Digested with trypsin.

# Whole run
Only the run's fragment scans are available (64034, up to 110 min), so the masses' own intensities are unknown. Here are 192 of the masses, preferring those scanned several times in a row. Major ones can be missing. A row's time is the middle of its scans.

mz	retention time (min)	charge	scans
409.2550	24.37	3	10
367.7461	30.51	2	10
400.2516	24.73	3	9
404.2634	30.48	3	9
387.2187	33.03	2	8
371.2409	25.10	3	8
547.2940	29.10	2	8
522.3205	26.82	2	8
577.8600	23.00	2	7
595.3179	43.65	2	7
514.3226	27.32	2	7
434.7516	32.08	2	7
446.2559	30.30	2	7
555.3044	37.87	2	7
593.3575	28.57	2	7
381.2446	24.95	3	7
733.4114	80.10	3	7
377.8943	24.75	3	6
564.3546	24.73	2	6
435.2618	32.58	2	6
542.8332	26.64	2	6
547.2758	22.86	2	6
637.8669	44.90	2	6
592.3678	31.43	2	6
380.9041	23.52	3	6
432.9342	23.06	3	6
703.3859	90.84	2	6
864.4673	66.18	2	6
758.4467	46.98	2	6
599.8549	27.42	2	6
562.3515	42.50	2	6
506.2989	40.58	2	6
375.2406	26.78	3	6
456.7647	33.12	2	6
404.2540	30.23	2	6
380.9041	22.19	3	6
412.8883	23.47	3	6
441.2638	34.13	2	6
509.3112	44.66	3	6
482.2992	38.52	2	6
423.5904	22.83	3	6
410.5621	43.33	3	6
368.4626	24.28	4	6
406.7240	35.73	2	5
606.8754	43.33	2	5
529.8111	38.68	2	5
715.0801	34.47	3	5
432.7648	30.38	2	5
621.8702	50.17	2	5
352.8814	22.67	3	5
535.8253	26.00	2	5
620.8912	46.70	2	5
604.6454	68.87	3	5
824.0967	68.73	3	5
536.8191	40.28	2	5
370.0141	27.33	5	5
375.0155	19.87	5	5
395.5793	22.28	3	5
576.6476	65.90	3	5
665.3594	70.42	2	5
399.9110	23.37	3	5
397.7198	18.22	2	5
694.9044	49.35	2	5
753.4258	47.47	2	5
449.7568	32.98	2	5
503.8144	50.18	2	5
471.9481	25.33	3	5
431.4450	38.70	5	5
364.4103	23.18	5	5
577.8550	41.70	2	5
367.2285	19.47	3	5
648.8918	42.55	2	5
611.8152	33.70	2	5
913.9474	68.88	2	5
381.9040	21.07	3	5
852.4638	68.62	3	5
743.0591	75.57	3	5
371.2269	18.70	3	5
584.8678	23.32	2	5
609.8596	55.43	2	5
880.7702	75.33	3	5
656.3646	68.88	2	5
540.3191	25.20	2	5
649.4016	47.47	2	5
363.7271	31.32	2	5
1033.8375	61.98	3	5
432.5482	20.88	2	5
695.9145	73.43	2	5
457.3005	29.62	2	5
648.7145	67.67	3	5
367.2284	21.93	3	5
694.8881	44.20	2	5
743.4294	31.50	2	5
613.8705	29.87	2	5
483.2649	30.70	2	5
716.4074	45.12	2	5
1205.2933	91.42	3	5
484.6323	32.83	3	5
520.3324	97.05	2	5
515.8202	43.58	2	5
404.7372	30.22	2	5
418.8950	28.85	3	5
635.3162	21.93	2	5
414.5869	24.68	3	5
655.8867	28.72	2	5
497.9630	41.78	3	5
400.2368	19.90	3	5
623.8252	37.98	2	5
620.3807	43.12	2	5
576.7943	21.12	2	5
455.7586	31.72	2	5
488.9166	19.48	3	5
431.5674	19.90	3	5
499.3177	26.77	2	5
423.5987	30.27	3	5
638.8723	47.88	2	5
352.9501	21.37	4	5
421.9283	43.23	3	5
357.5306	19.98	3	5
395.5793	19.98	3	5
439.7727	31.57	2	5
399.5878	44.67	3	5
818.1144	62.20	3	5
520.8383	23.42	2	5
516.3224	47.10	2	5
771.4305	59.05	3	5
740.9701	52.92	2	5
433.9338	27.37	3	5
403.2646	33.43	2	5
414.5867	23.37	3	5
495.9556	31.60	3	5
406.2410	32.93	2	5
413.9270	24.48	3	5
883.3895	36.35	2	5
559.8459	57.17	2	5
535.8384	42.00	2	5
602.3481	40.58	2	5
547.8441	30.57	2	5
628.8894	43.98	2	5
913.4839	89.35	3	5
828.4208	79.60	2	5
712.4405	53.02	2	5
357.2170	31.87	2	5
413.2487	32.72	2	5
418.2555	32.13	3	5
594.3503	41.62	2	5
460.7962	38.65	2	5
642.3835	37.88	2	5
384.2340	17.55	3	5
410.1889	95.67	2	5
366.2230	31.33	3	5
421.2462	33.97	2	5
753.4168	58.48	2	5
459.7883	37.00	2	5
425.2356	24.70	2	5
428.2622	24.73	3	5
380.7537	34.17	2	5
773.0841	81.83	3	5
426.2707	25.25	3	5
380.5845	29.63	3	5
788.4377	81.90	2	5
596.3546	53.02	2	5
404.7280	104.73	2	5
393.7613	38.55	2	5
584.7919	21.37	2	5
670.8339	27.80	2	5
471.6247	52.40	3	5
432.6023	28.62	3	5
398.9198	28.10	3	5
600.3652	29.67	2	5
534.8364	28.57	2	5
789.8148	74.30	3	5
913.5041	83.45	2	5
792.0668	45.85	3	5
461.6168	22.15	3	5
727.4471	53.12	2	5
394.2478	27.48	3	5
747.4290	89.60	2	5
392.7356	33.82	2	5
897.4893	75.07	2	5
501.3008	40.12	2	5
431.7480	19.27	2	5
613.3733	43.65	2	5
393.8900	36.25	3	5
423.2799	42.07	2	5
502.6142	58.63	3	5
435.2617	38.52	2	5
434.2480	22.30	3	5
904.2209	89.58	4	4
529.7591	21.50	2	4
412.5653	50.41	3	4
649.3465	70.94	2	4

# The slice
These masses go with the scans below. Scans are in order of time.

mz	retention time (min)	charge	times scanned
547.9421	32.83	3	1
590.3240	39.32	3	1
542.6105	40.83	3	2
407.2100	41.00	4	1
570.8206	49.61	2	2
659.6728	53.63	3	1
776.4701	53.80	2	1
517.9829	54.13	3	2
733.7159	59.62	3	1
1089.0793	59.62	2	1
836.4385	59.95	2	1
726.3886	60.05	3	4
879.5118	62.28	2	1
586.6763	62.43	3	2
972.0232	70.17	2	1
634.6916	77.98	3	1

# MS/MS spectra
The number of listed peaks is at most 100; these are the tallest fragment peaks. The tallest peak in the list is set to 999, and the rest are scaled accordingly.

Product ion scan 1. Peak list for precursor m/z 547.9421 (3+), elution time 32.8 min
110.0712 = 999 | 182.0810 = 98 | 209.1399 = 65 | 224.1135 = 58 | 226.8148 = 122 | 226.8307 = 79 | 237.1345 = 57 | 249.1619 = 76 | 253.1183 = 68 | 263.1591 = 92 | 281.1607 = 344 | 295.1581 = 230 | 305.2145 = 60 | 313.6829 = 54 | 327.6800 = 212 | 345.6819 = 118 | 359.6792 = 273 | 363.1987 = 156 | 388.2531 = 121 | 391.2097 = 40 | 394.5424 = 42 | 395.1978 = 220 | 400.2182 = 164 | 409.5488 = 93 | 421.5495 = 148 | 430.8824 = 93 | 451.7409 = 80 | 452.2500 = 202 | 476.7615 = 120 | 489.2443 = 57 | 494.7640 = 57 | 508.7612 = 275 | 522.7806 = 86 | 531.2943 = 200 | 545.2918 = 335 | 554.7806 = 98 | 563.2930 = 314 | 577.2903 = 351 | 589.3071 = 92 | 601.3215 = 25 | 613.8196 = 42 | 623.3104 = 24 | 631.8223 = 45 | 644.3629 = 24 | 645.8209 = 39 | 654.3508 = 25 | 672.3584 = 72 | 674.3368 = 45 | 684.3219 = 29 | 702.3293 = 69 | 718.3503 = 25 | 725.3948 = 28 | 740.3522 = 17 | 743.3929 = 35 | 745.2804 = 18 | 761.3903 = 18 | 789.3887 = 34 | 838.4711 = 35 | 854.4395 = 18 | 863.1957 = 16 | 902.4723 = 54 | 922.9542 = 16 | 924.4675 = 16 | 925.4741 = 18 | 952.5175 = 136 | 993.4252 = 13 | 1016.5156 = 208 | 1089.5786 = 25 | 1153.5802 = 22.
Proposed peptide: [TMTpro]-M[Oxidation]HEALNHHVAY
Confidence in the match: high, 99%
Annotated peaks: 110.0712 -> imm H; 182.0810 -> y1; 209.1399 -> int. HV-CO; 237.1345 -> int. HV; 253.1183 -> y2; 295.1581 -> b2²⁺; 305.2145 -> intact tag; 359.6792 -> b3²⁺; 395.1978 -> b4²⁺; 451.7409 -> b5²⁺; 452.2500 -> b1; 489.2443 -> y4; 508.7612 -> b6²⁺; 577.2903 -> b7²⁺; 589.3071 -> b2; 645.8209 -> b8²⁺; 654.3508 -> b3-CH4SO; 718.3503 -> b3; 725.3948 -> b4-CH4SO; 740.3522 -> y6; 761.3903 -> a4; 789.3887 -> b4; 838.4711 -> b5-CH4SO; 902.4723 -> b5; 924.4675 -> y8; 925.4741 -> y8 13C; 952.5175 -> b6-CH4SO; 1016.5156 -> b6; 1089.5786 -> b7-CH4SO; 1153.5802 -> b7

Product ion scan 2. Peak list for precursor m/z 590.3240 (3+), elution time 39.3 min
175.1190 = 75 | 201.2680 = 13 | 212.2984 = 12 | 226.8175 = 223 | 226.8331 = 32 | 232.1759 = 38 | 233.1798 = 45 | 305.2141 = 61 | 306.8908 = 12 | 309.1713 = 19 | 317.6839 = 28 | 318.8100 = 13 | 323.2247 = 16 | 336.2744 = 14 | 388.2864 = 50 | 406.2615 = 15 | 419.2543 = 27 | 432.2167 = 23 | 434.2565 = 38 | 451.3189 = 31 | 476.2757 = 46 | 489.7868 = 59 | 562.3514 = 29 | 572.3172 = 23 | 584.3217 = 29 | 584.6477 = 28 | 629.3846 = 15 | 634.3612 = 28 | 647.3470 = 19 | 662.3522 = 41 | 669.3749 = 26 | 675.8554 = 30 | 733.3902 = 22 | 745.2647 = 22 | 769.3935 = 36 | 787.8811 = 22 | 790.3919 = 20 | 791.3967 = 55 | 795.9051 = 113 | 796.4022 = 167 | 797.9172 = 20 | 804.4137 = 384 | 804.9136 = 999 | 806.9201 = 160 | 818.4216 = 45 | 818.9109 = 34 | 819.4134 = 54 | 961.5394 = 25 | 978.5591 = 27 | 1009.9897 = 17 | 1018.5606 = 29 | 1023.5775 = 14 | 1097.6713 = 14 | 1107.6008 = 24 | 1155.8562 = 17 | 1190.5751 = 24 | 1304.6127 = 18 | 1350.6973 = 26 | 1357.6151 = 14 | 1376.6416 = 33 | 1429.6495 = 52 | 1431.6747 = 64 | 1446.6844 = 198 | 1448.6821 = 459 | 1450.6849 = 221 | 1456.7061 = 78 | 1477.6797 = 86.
Proposed peptide: [TMTpro]-NGWENK[TMTpro]QER
Confidence in the match: fairly high, 90%
Annotated peaks: 175.1190 -> y1; 305.2141 -> intact tag; 419.2543 -> b1; 432.2167 -> y3; 476.2757 -> b2; 489.7868 -> y5²⁺; 584.3217 -> prec-H2O³⁺; 584.6477 -> prec-NH3³⁺; 634.3612 -> a3; 647.3470 -> y7²⁺; 662.3522 -> b3; 669.3749 -> b6²⁺; 675.8554 -> y8²⁺; 733.3902 -> b7²⁺; 791.3967 -> b4; 797.9172 -> b8²⁺; 961.5394 -> y5-NH3; 978.5591 -> y5; 1107.6008 -> y6; 1350.6973 -> y8

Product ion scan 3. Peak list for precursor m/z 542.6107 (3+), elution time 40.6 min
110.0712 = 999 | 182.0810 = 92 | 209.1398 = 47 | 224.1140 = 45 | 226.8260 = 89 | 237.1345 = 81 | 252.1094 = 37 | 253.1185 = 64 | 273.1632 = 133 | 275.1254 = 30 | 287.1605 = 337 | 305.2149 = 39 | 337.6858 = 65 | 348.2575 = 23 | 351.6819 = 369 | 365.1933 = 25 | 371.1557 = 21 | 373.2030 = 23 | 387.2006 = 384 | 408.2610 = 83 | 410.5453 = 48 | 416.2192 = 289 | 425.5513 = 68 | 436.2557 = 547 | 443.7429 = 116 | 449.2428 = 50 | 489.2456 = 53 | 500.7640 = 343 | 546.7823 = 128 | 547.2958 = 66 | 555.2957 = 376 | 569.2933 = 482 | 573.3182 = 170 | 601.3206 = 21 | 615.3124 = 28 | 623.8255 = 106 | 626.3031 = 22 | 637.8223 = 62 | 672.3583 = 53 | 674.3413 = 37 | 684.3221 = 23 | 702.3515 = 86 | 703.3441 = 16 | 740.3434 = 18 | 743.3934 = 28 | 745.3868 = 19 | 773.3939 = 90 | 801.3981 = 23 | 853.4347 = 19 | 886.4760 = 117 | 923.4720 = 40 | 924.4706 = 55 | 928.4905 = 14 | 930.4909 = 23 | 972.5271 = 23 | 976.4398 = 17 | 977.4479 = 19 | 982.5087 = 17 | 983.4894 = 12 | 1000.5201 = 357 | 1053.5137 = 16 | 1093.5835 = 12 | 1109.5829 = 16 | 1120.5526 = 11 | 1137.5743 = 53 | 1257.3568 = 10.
Relative to scan 1, the neutral mass is about 15.99 Da lighter. Shared peaks include that scan's y1, y2, y4, y6 and y8. Shifted by that mass, divided by the ion's charge: scan 1's b1 to 436.2557, b2 to 573.3182, b2²⁺ to 287.1605, b3 to 702.3515, b3²⁺ to 351.6819.
Proposed peptide: [TMTpro]-MHEALNHHVAY
Confidence in the match: high, 99%
Annotated peaks: 110.0712 -> imm H; 182.0810 -> y1; 209.1398 -> int. HV-CO; 224.1140 -> int. NH-CO; 237.1345 -> int. HV; 252.1094 -> int. NH; 253.1185 -> y2; 275.1254 -> int. HH; 287.1605 -> b2²⁺; 305.2149 -> intact tag; 351.6819 -> b3²⁺; 365.1933 -> int. LNH; 387.2006 -> b4²⁺; 408.2610 -> a1; 436.2557 -> b1; 443.7429 -> b5²⁺; 489.2456 -> y4; 500.7640 -> b6²⁺; 569.2933 -> b7²⁺; 573.3182 -> b2; 626.3031 -> y5; 637.8223 -> b8²⁺; 702.3515 -> b3; 740.3434 -> y6; 773.3939 -> b4; 853.4347 -> y7; 886.4760 -> b5; 924.4706 -> y8; 972.5271 -> a6; 982.5087 -> b6-H2O; 983.4894 -> b6-NH3; 1000.5201 -> b6; 1053.5137 -> y9; 1109.5829 -> a7; 1120.5526 -> b7-NH3; 1137.5743 -> b7

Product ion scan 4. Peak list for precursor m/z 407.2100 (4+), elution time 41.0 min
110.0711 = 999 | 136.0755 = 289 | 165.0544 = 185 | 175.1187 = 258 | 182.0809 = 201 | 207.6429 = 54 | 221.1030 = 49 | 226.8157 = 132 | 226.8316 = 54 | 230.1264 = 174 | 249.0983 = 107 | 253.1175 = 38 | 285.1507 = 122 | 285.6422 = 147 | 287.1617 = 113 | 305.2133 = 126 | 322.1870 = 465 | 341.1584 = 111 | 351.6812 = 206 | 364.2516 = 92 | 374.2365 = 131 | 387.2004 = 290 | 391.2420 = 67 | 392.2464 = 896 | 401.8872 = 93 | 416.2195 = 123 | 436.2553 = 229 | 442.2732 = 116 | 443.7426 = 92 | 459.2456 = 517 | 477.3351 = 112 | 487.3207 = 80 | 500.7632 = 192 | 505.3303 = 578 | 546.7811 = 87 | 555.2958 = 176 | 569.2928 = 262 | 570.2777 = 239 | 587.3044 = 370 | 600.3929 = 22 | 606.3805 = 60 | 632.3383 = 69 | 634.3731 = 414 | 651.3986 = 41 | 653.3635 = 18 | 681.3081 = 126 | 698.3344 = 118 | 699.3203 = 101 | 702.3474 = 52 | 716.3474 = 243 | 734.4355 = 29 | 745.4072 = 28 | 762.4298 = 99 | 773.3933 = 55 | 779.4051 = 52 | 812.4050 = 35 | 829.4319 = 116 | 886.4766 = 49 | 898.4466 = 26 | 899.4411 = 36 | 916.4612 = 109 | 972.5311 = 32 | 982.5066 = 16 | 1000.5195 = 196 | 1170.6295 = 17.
The same neutral mass as scan 3, in a different charge state and at about the same time. The peaks in common include scan 3's b4²⁺, b5, b5²⁺, b6, b6²⁺, b7²⁺, y1 and y2.
Proposed peptide: [TMTpro]-MHEALNHHVAY
Confidence in the match: high, 99%
Annotated peaks: 110.0711 -> imm H; 136.0755 -> imm Y; 182.0809 -> y1; 253.1175 -> y2; 285.1507 -> y7³⁺; 287.1617 -> b2²⁺; 305.2133 -> intact tag; 351.6812 -> b3²⁺; 387.2004 -> b4²⁺; 436.2553 -> b1; 443.7426 -> b5²⁺; 500.7632 -> b6²⁺; 569.2928 -> b7²⁺; 773.3933 -> b4; 886.4766 -> b5; 972.5311 -> a6; 982.5066 -> b6-H2O; 1000.5195 -> b6

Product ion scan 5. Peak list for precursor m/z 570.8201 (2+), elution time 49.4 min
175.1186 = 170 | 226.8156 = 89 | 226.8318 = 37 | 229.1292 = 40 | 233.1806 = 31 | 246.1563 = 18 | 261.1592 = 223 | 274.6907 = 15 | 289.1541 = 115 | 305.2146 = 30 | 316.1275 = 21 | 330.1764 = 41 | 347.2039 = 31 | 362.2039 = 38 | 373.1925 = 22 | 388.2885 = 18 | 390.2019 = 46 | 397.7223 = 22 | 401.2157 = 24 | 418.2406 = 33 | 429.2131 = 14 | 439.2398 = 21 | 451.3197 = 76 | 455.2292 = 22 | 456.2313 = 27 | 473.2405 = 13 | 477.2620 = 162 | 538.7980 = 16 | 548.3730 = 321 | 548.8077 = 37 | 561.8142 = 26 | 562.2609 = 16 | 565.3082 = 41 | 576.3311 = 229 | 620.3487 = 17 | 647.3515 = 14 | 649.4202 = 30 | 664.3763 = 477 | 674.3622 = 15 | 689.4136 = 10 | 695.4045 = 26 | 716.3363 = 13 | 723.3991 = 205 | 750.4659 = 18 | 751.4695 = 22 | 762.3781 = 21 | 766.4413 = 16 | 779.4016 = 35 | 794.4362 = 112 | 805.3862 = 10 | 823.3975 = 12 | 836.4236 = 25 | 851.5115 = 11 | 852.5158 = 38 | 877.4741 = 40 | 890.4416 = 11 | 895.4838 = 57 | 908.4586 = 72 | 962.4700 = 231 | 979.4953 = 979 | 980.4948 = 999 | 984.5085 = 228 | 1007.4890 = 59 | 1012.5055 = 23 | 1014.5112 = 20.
Proposed peptide: [TMTpro]-GDVFATAR
Confidence in the match: high, 99%
Annotated peaks: 175.1186 -> y1; 229.1292 -> y2-NH3; 246.1563 -> y2; 305.2146 -> intact tag; 330.1764 -> y3-NH3; 347.2039 -> y3; 390.2019 -> y7²⁺; 401.2157 -> y4-NH3; 418.2406 -> y4; 477.2620 -> b2; 561.8142 -> prec-H2O²⁺; 565.3082 -> y5; 576.3311 -> b3; 647.3515 -> y6-NH3; 664.3763 -> y6; 695.4045 -> a4; 723.3991 -> b4; 762.3781 -> y7-NH3; 766.4413 -> a5; 779.4016 -> y7; 794.4362 -> b5; 877.4741 -> b6-H2O; 895.4838 -> b6

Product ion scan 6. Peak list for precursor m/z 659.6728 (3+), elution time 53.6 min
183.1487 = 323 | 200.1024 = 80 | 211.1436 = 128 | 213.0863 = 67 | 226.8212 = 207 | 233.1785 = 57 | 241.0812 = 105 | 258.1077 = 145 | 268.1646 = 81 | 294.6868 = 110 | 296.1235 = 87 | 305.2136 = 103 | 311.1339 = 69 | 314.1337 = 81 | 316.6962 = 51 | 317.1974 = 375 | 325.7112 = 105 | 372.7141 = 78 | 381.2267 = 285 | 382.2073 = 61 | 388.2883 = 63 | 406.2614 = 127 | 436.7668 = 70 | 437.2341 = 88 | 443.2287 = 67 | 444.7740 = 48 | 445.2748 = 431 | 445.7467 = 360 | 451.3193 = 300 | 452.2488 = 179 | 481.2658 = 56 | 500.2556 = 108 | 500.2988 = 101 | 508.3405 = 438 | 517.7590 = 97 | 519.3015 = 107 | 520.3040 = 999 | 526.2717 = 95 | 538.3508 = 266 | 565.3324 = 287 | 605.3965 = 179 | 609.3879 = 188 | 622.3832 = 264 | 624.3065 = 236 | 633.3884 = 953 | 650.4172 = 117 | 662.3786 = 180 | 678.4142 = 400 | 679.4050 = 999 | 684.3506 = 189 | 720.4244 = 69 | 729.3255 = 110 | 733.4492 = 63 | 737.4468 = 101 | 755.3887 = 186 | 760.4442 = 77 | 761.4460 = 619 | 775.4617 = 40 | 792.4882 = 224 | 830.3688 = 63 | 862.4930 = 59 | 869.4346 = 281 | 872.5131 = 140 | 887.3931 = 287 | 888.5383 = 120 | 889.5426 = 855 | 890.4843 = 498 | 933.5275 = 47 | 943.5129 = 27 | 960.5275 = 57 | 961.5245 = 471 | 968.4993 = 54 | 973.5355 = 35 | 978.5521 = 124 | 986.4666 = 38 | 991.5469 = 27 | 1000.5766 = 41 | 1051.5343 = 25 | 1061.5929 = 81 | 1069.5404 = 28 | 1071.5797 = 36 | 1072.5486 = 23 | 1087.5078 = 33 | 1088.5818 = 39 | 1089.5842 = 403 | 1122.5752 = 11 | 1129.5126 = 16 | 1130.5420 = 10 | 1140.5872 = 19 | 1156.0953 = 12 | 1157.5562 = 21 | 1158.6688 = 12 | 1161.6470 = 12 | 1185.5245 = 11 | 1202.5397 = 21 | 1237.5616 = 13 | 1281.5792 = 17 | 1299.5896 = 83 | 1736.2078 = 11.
Proposed peptide: [TMTpro]-M[Oxidation]LLPDTVGTGGDSHTR
Confidence in the match: fairly high, 90%
Annotated peaks: 305.2136 -> intact tag; 452.2488 -> b1; 500.2556 -> y4; 565.3324 -> b2; 650.4172 -> a3; 678.4142 -> b3; 729.3255 -> y7; 775.4617 -> b4; 830.3688 -> y8; 887.3931 -> y9; 890.4843 -> b5; 973.5355 -> b6-H2O; 986.4666 -> y10; 991.5469 -> b6; 1087.5078 -> y11; 1202.5397 -> y12; 1281.5792 -> y13-H2O; 1299.5896 -> y13
Further peaks fit a co-eluting peptide: [TMTpro]-TNLQEAQPLGNGK[TMTpro] [z=3] - 451.3193 -> y1; 508.3405 -> y2; 520.3040 -> b2; 622.3832 -> y3; 633.3884 -> b3; 679.4050 -> y4; 761.4460 -> b4; 792.4882 -> y5; 889.5426 -> y6; 961.5245 -> b6; 1089.5842 -> b7

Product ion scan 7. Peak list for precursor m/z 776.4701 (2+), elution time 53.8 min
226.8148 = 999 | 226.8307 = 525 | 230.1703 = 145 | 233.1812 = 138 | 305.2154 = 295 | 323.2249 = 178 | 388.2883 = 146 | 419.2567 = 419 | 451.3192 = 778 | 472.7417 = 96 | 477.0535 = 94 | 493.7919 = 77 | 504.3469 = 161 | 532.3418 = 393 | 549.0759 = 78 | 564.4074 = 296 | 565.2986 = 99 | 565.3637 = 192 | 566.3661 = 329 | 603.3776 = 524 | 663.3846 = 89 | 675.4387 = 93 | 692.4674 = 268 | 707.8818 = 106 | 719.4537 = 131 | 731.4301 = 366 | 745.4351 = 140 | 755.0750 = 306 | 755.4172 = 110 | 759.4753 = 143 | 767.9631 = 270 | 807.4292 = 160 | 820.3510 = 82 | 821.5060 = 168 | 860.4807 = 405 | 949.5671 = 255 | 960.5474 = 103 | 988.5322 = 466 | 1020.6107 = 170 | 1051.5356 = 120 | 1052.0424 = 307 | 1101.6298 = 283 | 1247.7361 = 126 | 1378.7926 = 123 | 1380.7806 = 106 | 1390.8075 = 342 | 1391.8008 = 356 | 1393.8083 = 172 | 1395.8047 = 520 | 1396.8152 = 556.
Proposed peptide: [TMTpro]-NLAQEQLK[TMTpro]
Confidence in the match: high, 99%
Annotated peaks: 305.2154 -> intact tag; 419.2567 -> b1; 451.3192 -> y1; 504.3469 -> a2; 532.3418 -> b2; 564.4074 -> y2; 603.3776 -> b3; 675.4387 -> y3-NH3; 692.4674 -> y3; 731.4301 -> b4; 767.9631 -> prec-NH3²⁺; 821.5060 -> y4; 860.4807 -> b5; 949.5671 -> y5; 960.5474 -> a6; 988.5322 -> b6; 1020.6107 -> y6; 1101.6298 -> b7

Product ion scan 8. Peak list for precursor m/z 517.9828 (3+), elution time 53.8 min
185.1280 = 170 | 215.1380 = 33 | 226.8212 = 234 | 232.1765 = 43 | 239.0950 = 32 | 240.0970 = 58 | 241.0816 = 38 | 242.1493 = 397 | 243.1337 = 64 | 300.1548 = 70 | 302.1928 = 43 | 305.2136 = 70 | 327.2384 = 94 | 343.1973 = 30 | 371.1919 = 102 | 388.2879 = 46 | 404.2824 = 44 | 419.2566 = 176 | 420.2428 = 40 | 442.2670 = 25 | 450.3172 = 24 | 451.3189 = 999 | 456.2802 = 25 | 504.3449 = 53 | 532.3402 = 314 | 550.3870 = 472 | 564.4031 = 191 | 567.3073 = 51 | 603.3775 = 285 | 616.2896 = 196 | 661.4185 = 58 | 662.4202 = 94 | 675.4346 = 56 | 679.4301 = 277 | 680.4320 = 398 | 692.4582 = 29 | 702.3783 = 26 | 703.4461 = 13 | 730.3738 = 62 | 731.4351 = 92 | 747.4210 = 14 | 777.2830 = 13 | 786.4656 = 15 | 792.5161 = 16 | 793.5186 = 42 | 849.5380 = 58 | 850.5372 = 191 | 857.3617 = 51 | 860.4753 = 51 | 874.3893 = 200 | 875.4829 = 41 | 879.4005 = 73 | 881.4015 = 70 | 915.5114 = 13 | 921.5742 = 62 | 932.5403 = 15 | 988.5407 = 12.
The same neutral mass as scan 7, at another charge and at about the same time. Recurring here: scan 7's b2, b3, b4, b5, b6, y1, y2 and y3.
Proposed peptide: [TMTpro]-NLAQEQLK[TMTpro]
Confidence in the match: high, 99%
Annotated peaks: 305.2136 -> intact tag; 371.1919 -> int. EQL; 419.2566 -> b1; 451.3189 -> y1; 504.3449 -> a2; 532.3402 -> b2; 564.4031 -> y2; 603.3775 -> b3; 675.4346 -> y3-NH3; 692.4582 -> y3; 731.4351 -> b4; 860.4753 -> b5; 932.5403 -> y5-NH3; 988.5407 -> b6

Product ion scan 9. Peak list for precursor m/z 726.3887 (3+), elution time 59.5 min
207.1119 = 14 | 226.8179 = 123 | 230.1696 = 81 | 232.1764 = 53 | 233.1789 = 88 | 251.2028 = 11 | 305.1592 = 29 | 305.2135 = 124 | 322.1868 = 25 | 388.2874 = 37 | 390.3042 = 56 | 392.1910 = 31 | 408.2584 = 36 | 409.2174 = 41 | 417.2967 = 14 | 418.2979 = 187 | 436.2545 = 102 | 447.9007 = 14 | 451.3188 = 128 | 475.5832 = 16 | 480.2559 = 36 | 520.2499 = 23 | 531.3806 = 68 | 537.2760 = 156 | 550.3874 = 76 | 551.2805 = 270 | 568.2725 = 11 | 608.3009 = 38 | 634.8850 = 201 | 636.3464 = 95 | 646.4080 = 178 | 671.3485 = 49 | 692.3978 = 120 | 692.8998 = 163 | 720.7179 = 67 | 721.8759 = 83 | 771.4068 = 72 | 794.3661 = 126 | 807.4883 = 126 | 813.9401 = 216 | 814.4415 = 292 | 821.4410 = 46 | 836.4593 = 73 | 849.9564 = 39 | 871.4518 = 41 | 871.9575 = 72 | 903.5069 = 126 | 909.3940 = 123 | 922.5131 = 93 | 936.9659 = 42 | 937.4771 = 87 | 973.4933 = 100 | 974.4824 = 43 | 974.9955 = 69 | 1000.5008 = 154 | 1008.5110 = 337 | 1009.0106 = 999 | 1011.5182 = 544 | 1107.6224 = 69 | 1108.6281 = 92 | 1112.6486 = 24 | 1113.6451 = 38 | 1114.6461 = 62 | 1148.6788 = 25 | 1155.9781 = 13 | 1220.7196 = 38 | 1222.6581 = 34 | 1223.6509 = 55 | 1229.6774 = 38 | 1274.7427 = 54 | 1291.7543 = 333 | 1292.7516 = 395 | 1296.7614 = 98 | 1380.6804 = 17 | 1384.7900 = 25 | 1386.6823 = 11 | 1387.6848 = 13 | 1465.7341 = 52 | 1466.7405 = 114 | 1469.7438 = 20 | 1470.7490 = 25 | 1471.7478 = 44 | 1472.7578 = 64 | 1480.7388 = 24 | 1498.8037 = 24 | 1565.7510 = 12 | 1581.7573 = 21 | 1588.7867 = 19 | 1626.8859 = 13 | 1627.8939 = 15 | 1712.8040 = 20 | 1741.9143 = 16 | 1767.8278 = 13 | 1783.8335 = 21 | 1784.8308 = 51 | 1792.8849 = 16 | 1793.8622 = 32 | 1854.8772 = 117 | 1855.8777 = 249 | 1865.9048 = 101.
Proposed peptide: [TMTpro]-MDGADDK[TMTpro]TVVGASFR
Confidence in the match: high, 99%
Annotated peaks: 305.1592 -> y2-NH3; 305.2135 -> intact tag; 322.1868 -> y2; 392.1910 -> y3-NH3; 408.2584 -> a1; 409.2174 -> y3; 436.2545 -> b1; 480.2559 -> y4; 520.2499 -> y5-NH3; 537.2760 -> y5; 551.2805 -> b2; 608.3009 -> b3; 634.8850 -> y9²⁺; 636.3464 -> y6; 671.3485 -> b7²⁺; 692.3978 -> y10²⁺; 692.8998 -> y10²⁺ 13C; 720.7179 -> prec-NH3³⁺; 721.8759 -> b8²⁺; 771.4068 -> b9²⁺; 794.3661 -> b5; 813.9401 -> y13²⁺; 814.4415 -> y13²⁺ 13C; 836.4593 -> y8; 871.4518 -> y14²⁺; 871.9575 -> y14²⁺ 13C; 909.3940 -> b6; 1498.8037 -> y11; 1626.8859 -> y13; 1627.8939 -> y13 13C; 1741.9143 -> y14

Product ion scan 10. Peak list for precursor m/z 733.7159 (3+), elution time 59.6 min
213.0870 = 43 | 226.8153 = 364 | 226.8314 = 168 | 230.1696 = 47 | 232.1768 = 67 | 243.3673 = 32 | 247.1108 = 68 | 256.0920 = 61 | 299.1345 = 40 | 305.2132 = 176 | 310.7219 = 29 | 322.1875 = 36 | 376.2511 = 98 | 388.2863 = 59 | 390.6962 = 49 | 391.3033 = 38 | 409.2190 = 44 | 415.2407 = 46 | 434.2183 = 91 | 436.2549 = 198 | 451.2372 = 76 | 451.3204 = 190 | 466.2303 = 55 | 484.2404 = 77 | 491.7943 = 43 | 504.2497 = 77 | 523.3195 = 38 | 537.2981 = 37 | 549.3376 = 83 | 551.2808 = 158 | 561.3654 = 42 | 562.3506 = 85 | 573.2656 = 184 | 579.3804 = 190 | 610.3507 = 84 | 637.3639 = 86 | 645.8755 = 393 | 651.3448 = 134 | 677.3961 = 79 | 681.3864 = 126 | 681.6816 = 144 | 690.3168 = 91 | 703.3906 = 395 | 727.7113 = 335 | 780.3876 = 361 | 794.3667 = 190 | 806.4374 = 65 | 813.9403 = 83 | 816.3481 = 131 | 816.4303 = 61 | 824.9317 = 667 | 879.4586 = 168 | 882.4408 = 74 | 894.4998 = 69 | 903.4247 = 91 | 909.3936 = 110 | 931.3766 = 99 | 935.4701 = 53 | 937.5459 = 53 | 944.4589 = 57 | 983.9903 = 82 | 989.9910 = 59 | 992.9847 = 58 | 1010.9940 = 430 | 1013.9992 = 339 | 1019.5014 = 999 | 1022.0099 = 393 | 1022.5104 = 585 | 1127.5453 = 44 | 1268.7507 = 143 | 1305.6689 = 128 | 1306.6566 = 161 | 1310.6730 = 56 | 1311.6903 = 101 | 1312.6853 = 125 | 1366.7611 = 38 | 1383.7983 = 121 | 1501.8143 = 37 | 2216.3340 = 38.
Proposed peptide: [TMTpro]-MDGADDK[TMTpro]TVVGASFR + a sodium ion in place of a proton (+21.982 Da) (site open)
Confidence in the match: low, 40%
Other contenders: other [low, 60%]
Annotated peaks: 305.2132 -> intact tag; 322.1875 -> y2; 409.2190 -> y3; 436.2549 -> b1; 551.2808 -> b2; 703.3906 -> y10²⁺; 727.7113 -> prec-H2O³⁺; 794.3667 -> b5; 824.9317 -> y13²⁺; 882.4408 -> y14²⁺; 931.3766 -> b6

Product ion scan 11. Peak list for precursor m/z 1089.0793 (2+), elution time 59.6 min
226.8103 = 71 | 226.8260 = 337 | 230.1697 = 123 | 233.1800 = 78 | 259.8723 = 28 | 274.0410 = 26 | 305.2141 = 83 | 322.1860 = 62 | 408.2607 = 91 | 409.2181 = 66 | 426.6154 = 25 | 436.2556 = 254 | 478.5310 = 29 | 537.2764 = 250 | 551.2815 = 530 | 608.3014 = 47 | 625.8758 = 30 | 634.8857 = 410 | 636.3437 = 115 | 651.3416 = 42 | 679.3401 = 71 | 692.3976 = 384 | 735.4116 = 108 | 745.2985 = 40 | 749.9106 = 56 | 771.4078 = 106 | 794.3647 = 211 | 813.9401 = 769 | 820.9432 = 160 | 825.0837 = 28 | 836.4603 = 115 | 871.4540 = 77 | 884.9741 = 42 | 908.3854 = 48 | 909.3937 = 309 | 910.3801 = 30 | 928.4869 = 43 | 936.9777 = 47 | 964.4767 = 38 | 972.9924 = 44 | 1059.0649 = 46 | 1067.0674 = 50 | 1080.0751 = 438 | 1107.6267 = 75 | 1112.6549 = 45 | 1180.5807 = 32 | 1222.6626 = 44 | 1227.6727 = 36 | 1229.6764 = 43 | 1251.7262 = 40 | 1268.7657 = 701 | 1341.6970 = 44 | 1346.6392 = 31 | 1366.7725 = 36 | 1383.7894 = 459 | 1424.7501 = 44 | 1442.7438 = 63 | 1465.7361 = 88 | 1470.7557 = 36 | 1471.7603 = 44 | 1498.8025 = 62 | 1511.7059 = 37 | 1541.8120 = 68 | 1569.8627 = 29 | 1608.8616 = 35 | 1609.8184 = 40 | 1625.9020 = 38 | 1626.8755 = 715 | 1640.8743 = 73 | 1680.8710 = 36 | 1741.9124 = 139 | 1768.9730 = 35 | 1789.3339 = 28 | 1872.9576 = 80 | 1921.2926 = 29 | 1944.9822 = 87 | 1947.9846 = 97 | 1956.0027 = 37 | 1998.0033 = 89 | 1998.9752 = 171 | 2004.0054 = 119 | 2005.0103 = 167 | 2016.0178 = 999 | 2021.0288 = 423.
Same neutral mass as scan 9, in a different charge state and at about the same time. Recurring here: that scan's y8, y9²⁺, y10²⁺, y11, y13, y13²⁺, y14 and y14²⁺.
Proposed peptide: [TMTpro]-MDGADDK[TMTpro]TVVGASFR
Confidence in the match: high, 99%
Annotated peaks: 305.2141 -> intact tag; 322.1860 -> y2; 408.2607 -> a1; 409.2181 -> y3; 436.2556 -> b1; 537.2764 -> y5; 551.2815 -> b2; 608.3014 -> b3; 625.8758 -> y9-H2O²⁺; 634.8857 -> y9²⁺; 636.3437 -> y6; 651.3416 -> a4; 679.3401 -> b4; 692.3976 -> y10²⁺; 735.4116 -> y7; 749.9106 -> y11²⁺; 771.4078 -> b9²⁺; 794.3647 -> b5; 813.9401 -> y13²⁺; 820.9432 -> b10²⁺; 836.4603 -> y8; 871.4540 -> y14²⁺; 884.9741 -> b12²⁺; 909.3937 -> b6; 928.4869 -> b13²⁺; 1080.0751 -> prec-H2O²⁺; 1251.7262 -> y9-NH3; 1268.7657 -> y9; 1341.6970 -> b7; 1366.7725 -> y10-NH3; 1383.7894 -> y10; 1442.7438 -> b8; 1498.8025 -> y11; 1541.8120 -> b9; 1569.8627 -> y12; 1608.8616 -> y13-H2O; 1626.8755 -> y13; 1640.8743 -> b10; 1680.8710 -> b11-NH3; 1741.9124 -> y14

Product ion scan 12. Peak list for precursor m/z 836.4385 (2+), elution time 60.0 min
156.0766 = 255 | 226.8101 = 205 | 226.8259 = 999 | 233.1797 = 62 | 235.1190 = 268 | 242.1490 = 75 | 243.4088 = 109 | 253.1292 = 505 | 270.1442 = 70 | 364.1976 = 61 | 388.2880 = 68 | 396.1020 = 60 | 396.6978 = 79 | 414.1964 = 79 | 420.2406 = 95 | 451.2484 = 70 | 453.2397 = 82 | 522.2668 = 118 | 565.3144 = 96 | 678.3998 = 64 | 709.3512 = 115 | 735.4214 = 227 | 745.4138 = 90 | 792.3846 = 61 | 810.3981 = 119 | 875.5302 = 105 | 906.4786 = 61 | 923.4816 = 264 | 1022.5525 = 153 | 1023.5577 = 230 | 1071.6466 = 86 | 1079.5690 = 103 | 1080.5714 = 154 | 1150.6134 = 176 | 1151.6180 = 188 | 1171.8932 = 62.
Proposed peptide: [TMTpro]-DGTMTLVGAPATPH
Confidence in the match: high, 99%
Annotated peaks: 156.0766 -> y1; 235.1190 -> y2-H2O; 253.1292 -> y2; 270.1442 -> int. PAT; 420.2406 -> b1; 522.2668 -> y5; 709.3512 -> b4; 792.3846 -> b5-H2O; 810.3981 -> b5; 923.4816 -> b6; 1022.5525 -> b7; 1079.5690 -> b8; 1150.6134 -> b9; 1151.6180 -> b9 13C

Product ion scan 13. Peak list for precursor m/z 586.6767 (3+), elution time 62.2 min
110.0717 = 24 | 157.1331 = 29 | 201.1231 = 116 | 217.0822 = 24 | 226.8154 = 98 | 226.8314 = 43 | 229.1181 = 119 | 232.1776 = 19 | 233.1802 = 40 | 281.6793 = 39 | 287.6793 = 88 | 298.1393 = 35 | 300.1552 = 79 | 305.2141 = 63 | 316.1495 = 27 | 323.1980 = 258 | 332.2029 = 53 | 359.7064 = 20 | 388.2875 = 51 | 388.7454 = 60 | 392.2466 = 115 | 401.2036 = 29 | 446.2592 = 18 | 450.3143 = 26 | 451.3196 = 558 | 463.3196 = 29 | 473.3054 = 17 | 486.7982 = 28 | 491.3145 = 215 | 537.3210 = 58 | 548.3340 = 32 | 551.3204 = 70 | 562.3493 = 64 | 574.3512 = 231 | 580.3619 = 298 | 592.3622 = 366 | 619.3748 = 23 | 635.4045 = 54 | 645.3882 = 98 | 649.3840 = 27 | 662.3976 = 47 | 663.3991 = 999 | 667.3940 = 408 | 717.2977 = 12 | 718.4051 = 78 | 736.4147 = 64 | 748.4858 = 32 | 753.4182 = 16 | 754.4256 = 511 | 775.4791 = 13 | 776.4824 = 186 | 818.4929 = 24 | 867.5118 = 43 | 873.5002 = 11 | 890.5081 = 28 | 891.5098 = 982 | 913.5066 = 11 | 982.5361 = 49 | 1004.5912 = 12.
Proposed peptide: [TMTpro]-SVTAIDISSEK[TMTpro]
Confidence in the match: high, 99%
Annotated peaks: 201.1231 -> int. VT; 217.0822 -> int. SE; 229.1181 -> int. ID; 281.6793 -> y2-H2O²⁺; 298.1393 -> int. DIS-H2O; 300.1552 -> int. AID; 305.2141 -> intact tag; 316.1495 -> int. DIS; 392.2466 -> b1; 401.2036 -> int. TAID; 451.3196 -> y1; 463.3196 -> a2; 473.3054 -> b2-H2O; 491.3145 -> b2; 562.3493 -> y2-H2O; 574.3512 -> b3-H2O; 580.3619 -> y2; 592.3622 -> b3; 635.4045 -> a4; 645.3882 -> b4-H2O; 649.3840 -> y3-H2O; 663.3991 -> b4; 667.3940 -> y3; 736.4147 -> y4-H2O; 748.4858 -> a5; 754.4256 -> y4; 776.4824 -> b5; 867.5118 -> y5; 873.5002 -> b6-H2O; 891.5098 -> b6; 982.5361 -> y6; 1004.5912 -> b7

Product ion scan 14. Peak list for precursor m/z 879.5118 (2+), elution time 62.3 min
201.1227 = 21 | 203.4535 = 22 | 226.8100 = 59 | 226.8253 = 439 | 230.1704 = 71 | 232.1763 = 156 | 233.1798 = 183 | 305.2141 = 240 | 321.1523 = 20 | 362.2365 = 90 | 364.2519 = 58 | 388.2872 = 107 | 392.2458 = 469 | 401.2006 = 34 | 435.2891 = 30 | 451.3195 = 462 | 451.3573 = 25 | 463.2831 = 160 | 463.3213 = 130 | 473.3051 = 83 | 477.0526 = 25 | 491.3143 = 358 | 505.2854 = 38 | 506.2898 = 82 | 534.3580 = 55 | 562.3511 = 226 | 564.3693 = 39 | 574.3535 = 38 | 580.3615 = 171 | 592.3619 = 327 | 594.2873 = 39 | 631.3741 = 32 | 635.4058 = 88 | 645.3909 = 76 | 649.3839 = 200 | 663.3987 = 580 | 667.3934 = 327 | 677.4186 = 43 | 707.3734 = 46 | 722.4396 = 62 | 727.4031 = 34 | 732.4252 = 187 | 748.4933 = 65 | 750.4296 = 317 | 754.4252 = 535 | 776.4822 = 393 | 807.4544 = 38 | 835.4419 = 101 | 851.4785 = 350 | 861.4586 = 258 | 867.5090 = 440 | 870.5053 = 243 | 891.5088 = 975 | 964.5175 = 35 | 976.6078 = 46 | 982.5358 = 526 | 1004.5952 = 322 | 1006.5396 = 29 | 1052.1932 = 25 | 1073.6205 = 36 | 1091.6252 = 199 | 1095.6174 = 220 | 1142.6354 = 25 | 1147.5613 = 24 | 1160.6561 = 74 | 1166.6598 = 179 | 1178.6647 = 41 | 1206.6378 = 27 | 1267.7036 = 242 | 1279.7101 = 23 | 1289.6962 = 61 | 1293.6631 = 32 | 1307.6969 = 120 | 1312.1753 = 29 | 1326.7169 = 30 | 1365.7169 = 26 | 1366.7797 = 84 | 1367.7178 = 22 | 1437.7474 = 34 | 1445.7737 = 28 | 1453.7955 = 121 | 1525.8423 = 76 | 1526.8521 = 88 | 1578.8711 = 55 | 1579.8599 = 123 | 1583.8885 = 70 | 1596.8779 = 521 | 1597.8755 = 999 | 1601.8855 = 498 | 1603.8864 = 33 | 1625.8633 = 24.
Same neutral mass as scan 13, in a different charge state and at about the same time. Shared peaks include that scan's b6, b7, y1, y2, y3, y4, y5 and y6.
Proposed peptide: [TMTpro]-SVTAIDISSEK[TMTpro]
Confidence in the match: high, 99%
Annotated peaks: 201.1227 -> int. VT; 305.2141 -> intact tag; 364.2519 -> a1; 392.2458 -> b1; 401.2006 -> int. TAID; 451.3195 -> y1; 463.3213 -> a2; 473.3051 -> b2-H2O; 491.3143 -> b2; 562.3511 -> y2-H2O; 564.3693 -> a3; 574.3535 -> b3-H2O; 580.3615 -> y2; 592.3619 -> b3; 635.4058 -> a4; 645.3909 -> b4-H2O; 649.3839 -> y3-H2O; 663.3987 -> b4; 667.3934 -> y3; 754.4252 -> y4; 776.4822 -> b5; 867.5090 -> y5; 870.5053 -> prec-H2O²⁺; 891.5088 -> b6; 964.5175 -> y6-H2O; 982.5358 -> y6; 1004.5952 -> b7; 1073.6205 -> b8-H2O; 1091.6252 -> b8; 1095.6174 -> y7; 1160.6561 -> b9-H2O; 1166.6598 -> y8; 1178.6647 -> b9; 1267.7036 -> y9; 1279.7101 -> a10; 1289.6962 -> b10-H2O; 1307.6969 -> b10; 1366.7797 -> y10

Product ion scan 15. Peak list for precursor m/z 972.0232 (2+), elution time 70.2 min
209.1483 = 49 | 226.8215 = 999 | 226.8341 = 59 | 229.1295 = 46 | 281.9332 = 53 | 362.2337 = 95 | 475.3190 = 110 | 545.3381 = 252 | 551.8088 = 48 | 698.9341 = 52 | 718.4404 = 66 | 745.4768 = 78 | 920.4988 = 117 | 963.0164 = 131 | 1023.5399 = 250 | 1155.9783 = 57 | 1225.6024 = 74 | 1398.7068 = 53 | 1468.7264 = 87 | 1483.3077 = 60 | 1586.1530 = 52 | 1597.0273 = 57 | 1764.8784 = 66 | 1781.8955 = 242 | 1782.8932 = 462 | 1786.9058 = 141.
Proposed peptide: [TMTpro]-GLSGVSDISYDTVVAR
Confidence in the match: fairly high, 90%
Annotated peaks: 229.1295 -> y2-NH3; 362.2337 -> b1; 475.3190 -> b2; 545.3381 -> y5; 718.4404 -> b5; 920.4988 -> b7; 963.0164 -> prec-H2O²⁺; 1023.5399 -> y9; 1225.6024 -> y11; 1398.7068 -> b11; 1468.7264 -> y14

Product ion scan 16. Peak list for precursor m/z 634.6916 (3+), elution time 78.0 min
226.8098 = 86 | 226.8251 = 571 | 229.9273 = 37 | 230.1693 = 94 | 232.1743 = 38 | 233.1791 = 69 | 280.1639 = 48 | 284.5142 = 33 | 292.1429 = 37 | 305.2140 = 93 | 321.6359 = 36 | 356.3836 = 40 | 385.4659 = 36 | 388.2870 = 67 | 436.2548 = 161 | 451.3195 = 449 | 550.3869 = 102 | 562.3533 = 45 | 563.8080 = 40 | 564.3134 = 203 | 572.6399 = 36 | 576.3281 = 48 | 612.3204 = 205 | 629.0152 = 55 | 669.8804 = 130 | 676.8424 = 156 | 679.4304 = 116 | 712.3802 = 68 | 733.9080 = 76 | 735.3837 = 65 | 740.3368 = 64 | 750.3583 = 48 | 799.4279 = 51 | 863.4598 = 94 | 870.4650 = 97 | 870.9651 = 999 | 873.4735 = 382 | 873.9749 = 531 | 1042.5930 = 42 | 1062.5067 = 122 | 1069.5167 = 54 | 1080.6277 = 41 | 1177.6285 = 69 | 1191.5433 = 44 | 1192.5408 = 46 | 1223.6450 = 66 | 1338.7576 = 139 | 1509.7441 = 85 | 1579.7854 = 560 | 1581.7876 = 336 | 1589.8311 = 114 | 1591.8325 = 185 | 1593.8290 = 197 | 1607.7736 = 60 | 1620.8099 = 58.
Proposed peptide: [TMTpro]-MQPQAIIDEVK[TMTpro] + a sodium ion in place of a proton (+21.982 Da) (site open)
Confidence in the match: fairly high, 90%
Annotated peaks: 305.2140 -> intact tag; 436.2548 -> b1; 451.3195 -> y1; 550.3869 -> y2; 564.3134 -> b2; 629.0152 -> prec-NH3³⁺; 669.8804 -> y9²⁺; 679.4304 -> y3; 733.9080 -> y10²⁺; 1223.6450 -> b8; 1338.7576 -> y9

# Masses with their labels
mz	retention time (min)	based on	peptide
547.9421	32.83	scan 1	[TMTpro]-M[Oxidation]HEALNHHVAY
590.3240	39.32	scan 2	[TMTpro]-NGWENK[TMTpro]QER
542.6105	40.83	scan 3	[TMTpro]-MHEALNHHVAY
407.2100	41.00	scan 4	[TMTpro]-MHEALNHHVAY
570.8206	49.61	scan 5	[TMTpro]-GDVFATAR
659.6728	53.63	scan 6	[TMTpro]-M[Oxidation]LLPDTVGTGGDSHTR
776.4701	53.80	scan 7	[TMTpro]-NLAQEQLK[TMTpro]
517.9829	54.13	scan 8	[TMTpro]-NLAQEQLK[TMTpro]
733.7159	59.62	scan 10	[TMTpro]-MDGADDK[TMTpro]TVVGASFR with a sodium ion in place of a proton (+21.982 Da) (unlocalised) (only a guess)
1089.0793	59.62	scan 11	[TMTpro]-MDGADDK[TMTpro]TVVGASFR
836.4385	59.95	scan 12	[TMTpro]-DGTMTLVGAPATPH
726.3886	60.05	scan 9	[TMTpro]-MDGADDK[TMTpro]TVVGASFR
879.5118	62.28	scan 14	[TMTpro]-SVTAIDISSEK[TMTpro]
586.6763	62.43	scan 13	[TMTpro]-SVTAIDISSEK[TMTpro]
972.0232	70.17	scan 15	[TMTpro]-GLSGVSDISYDTVVAR
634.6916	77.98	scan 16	[TMTpro]-MQPQAIIDEVK[TMTpro] + a sodium ion in place of a proton (+21.982 Da) (site open)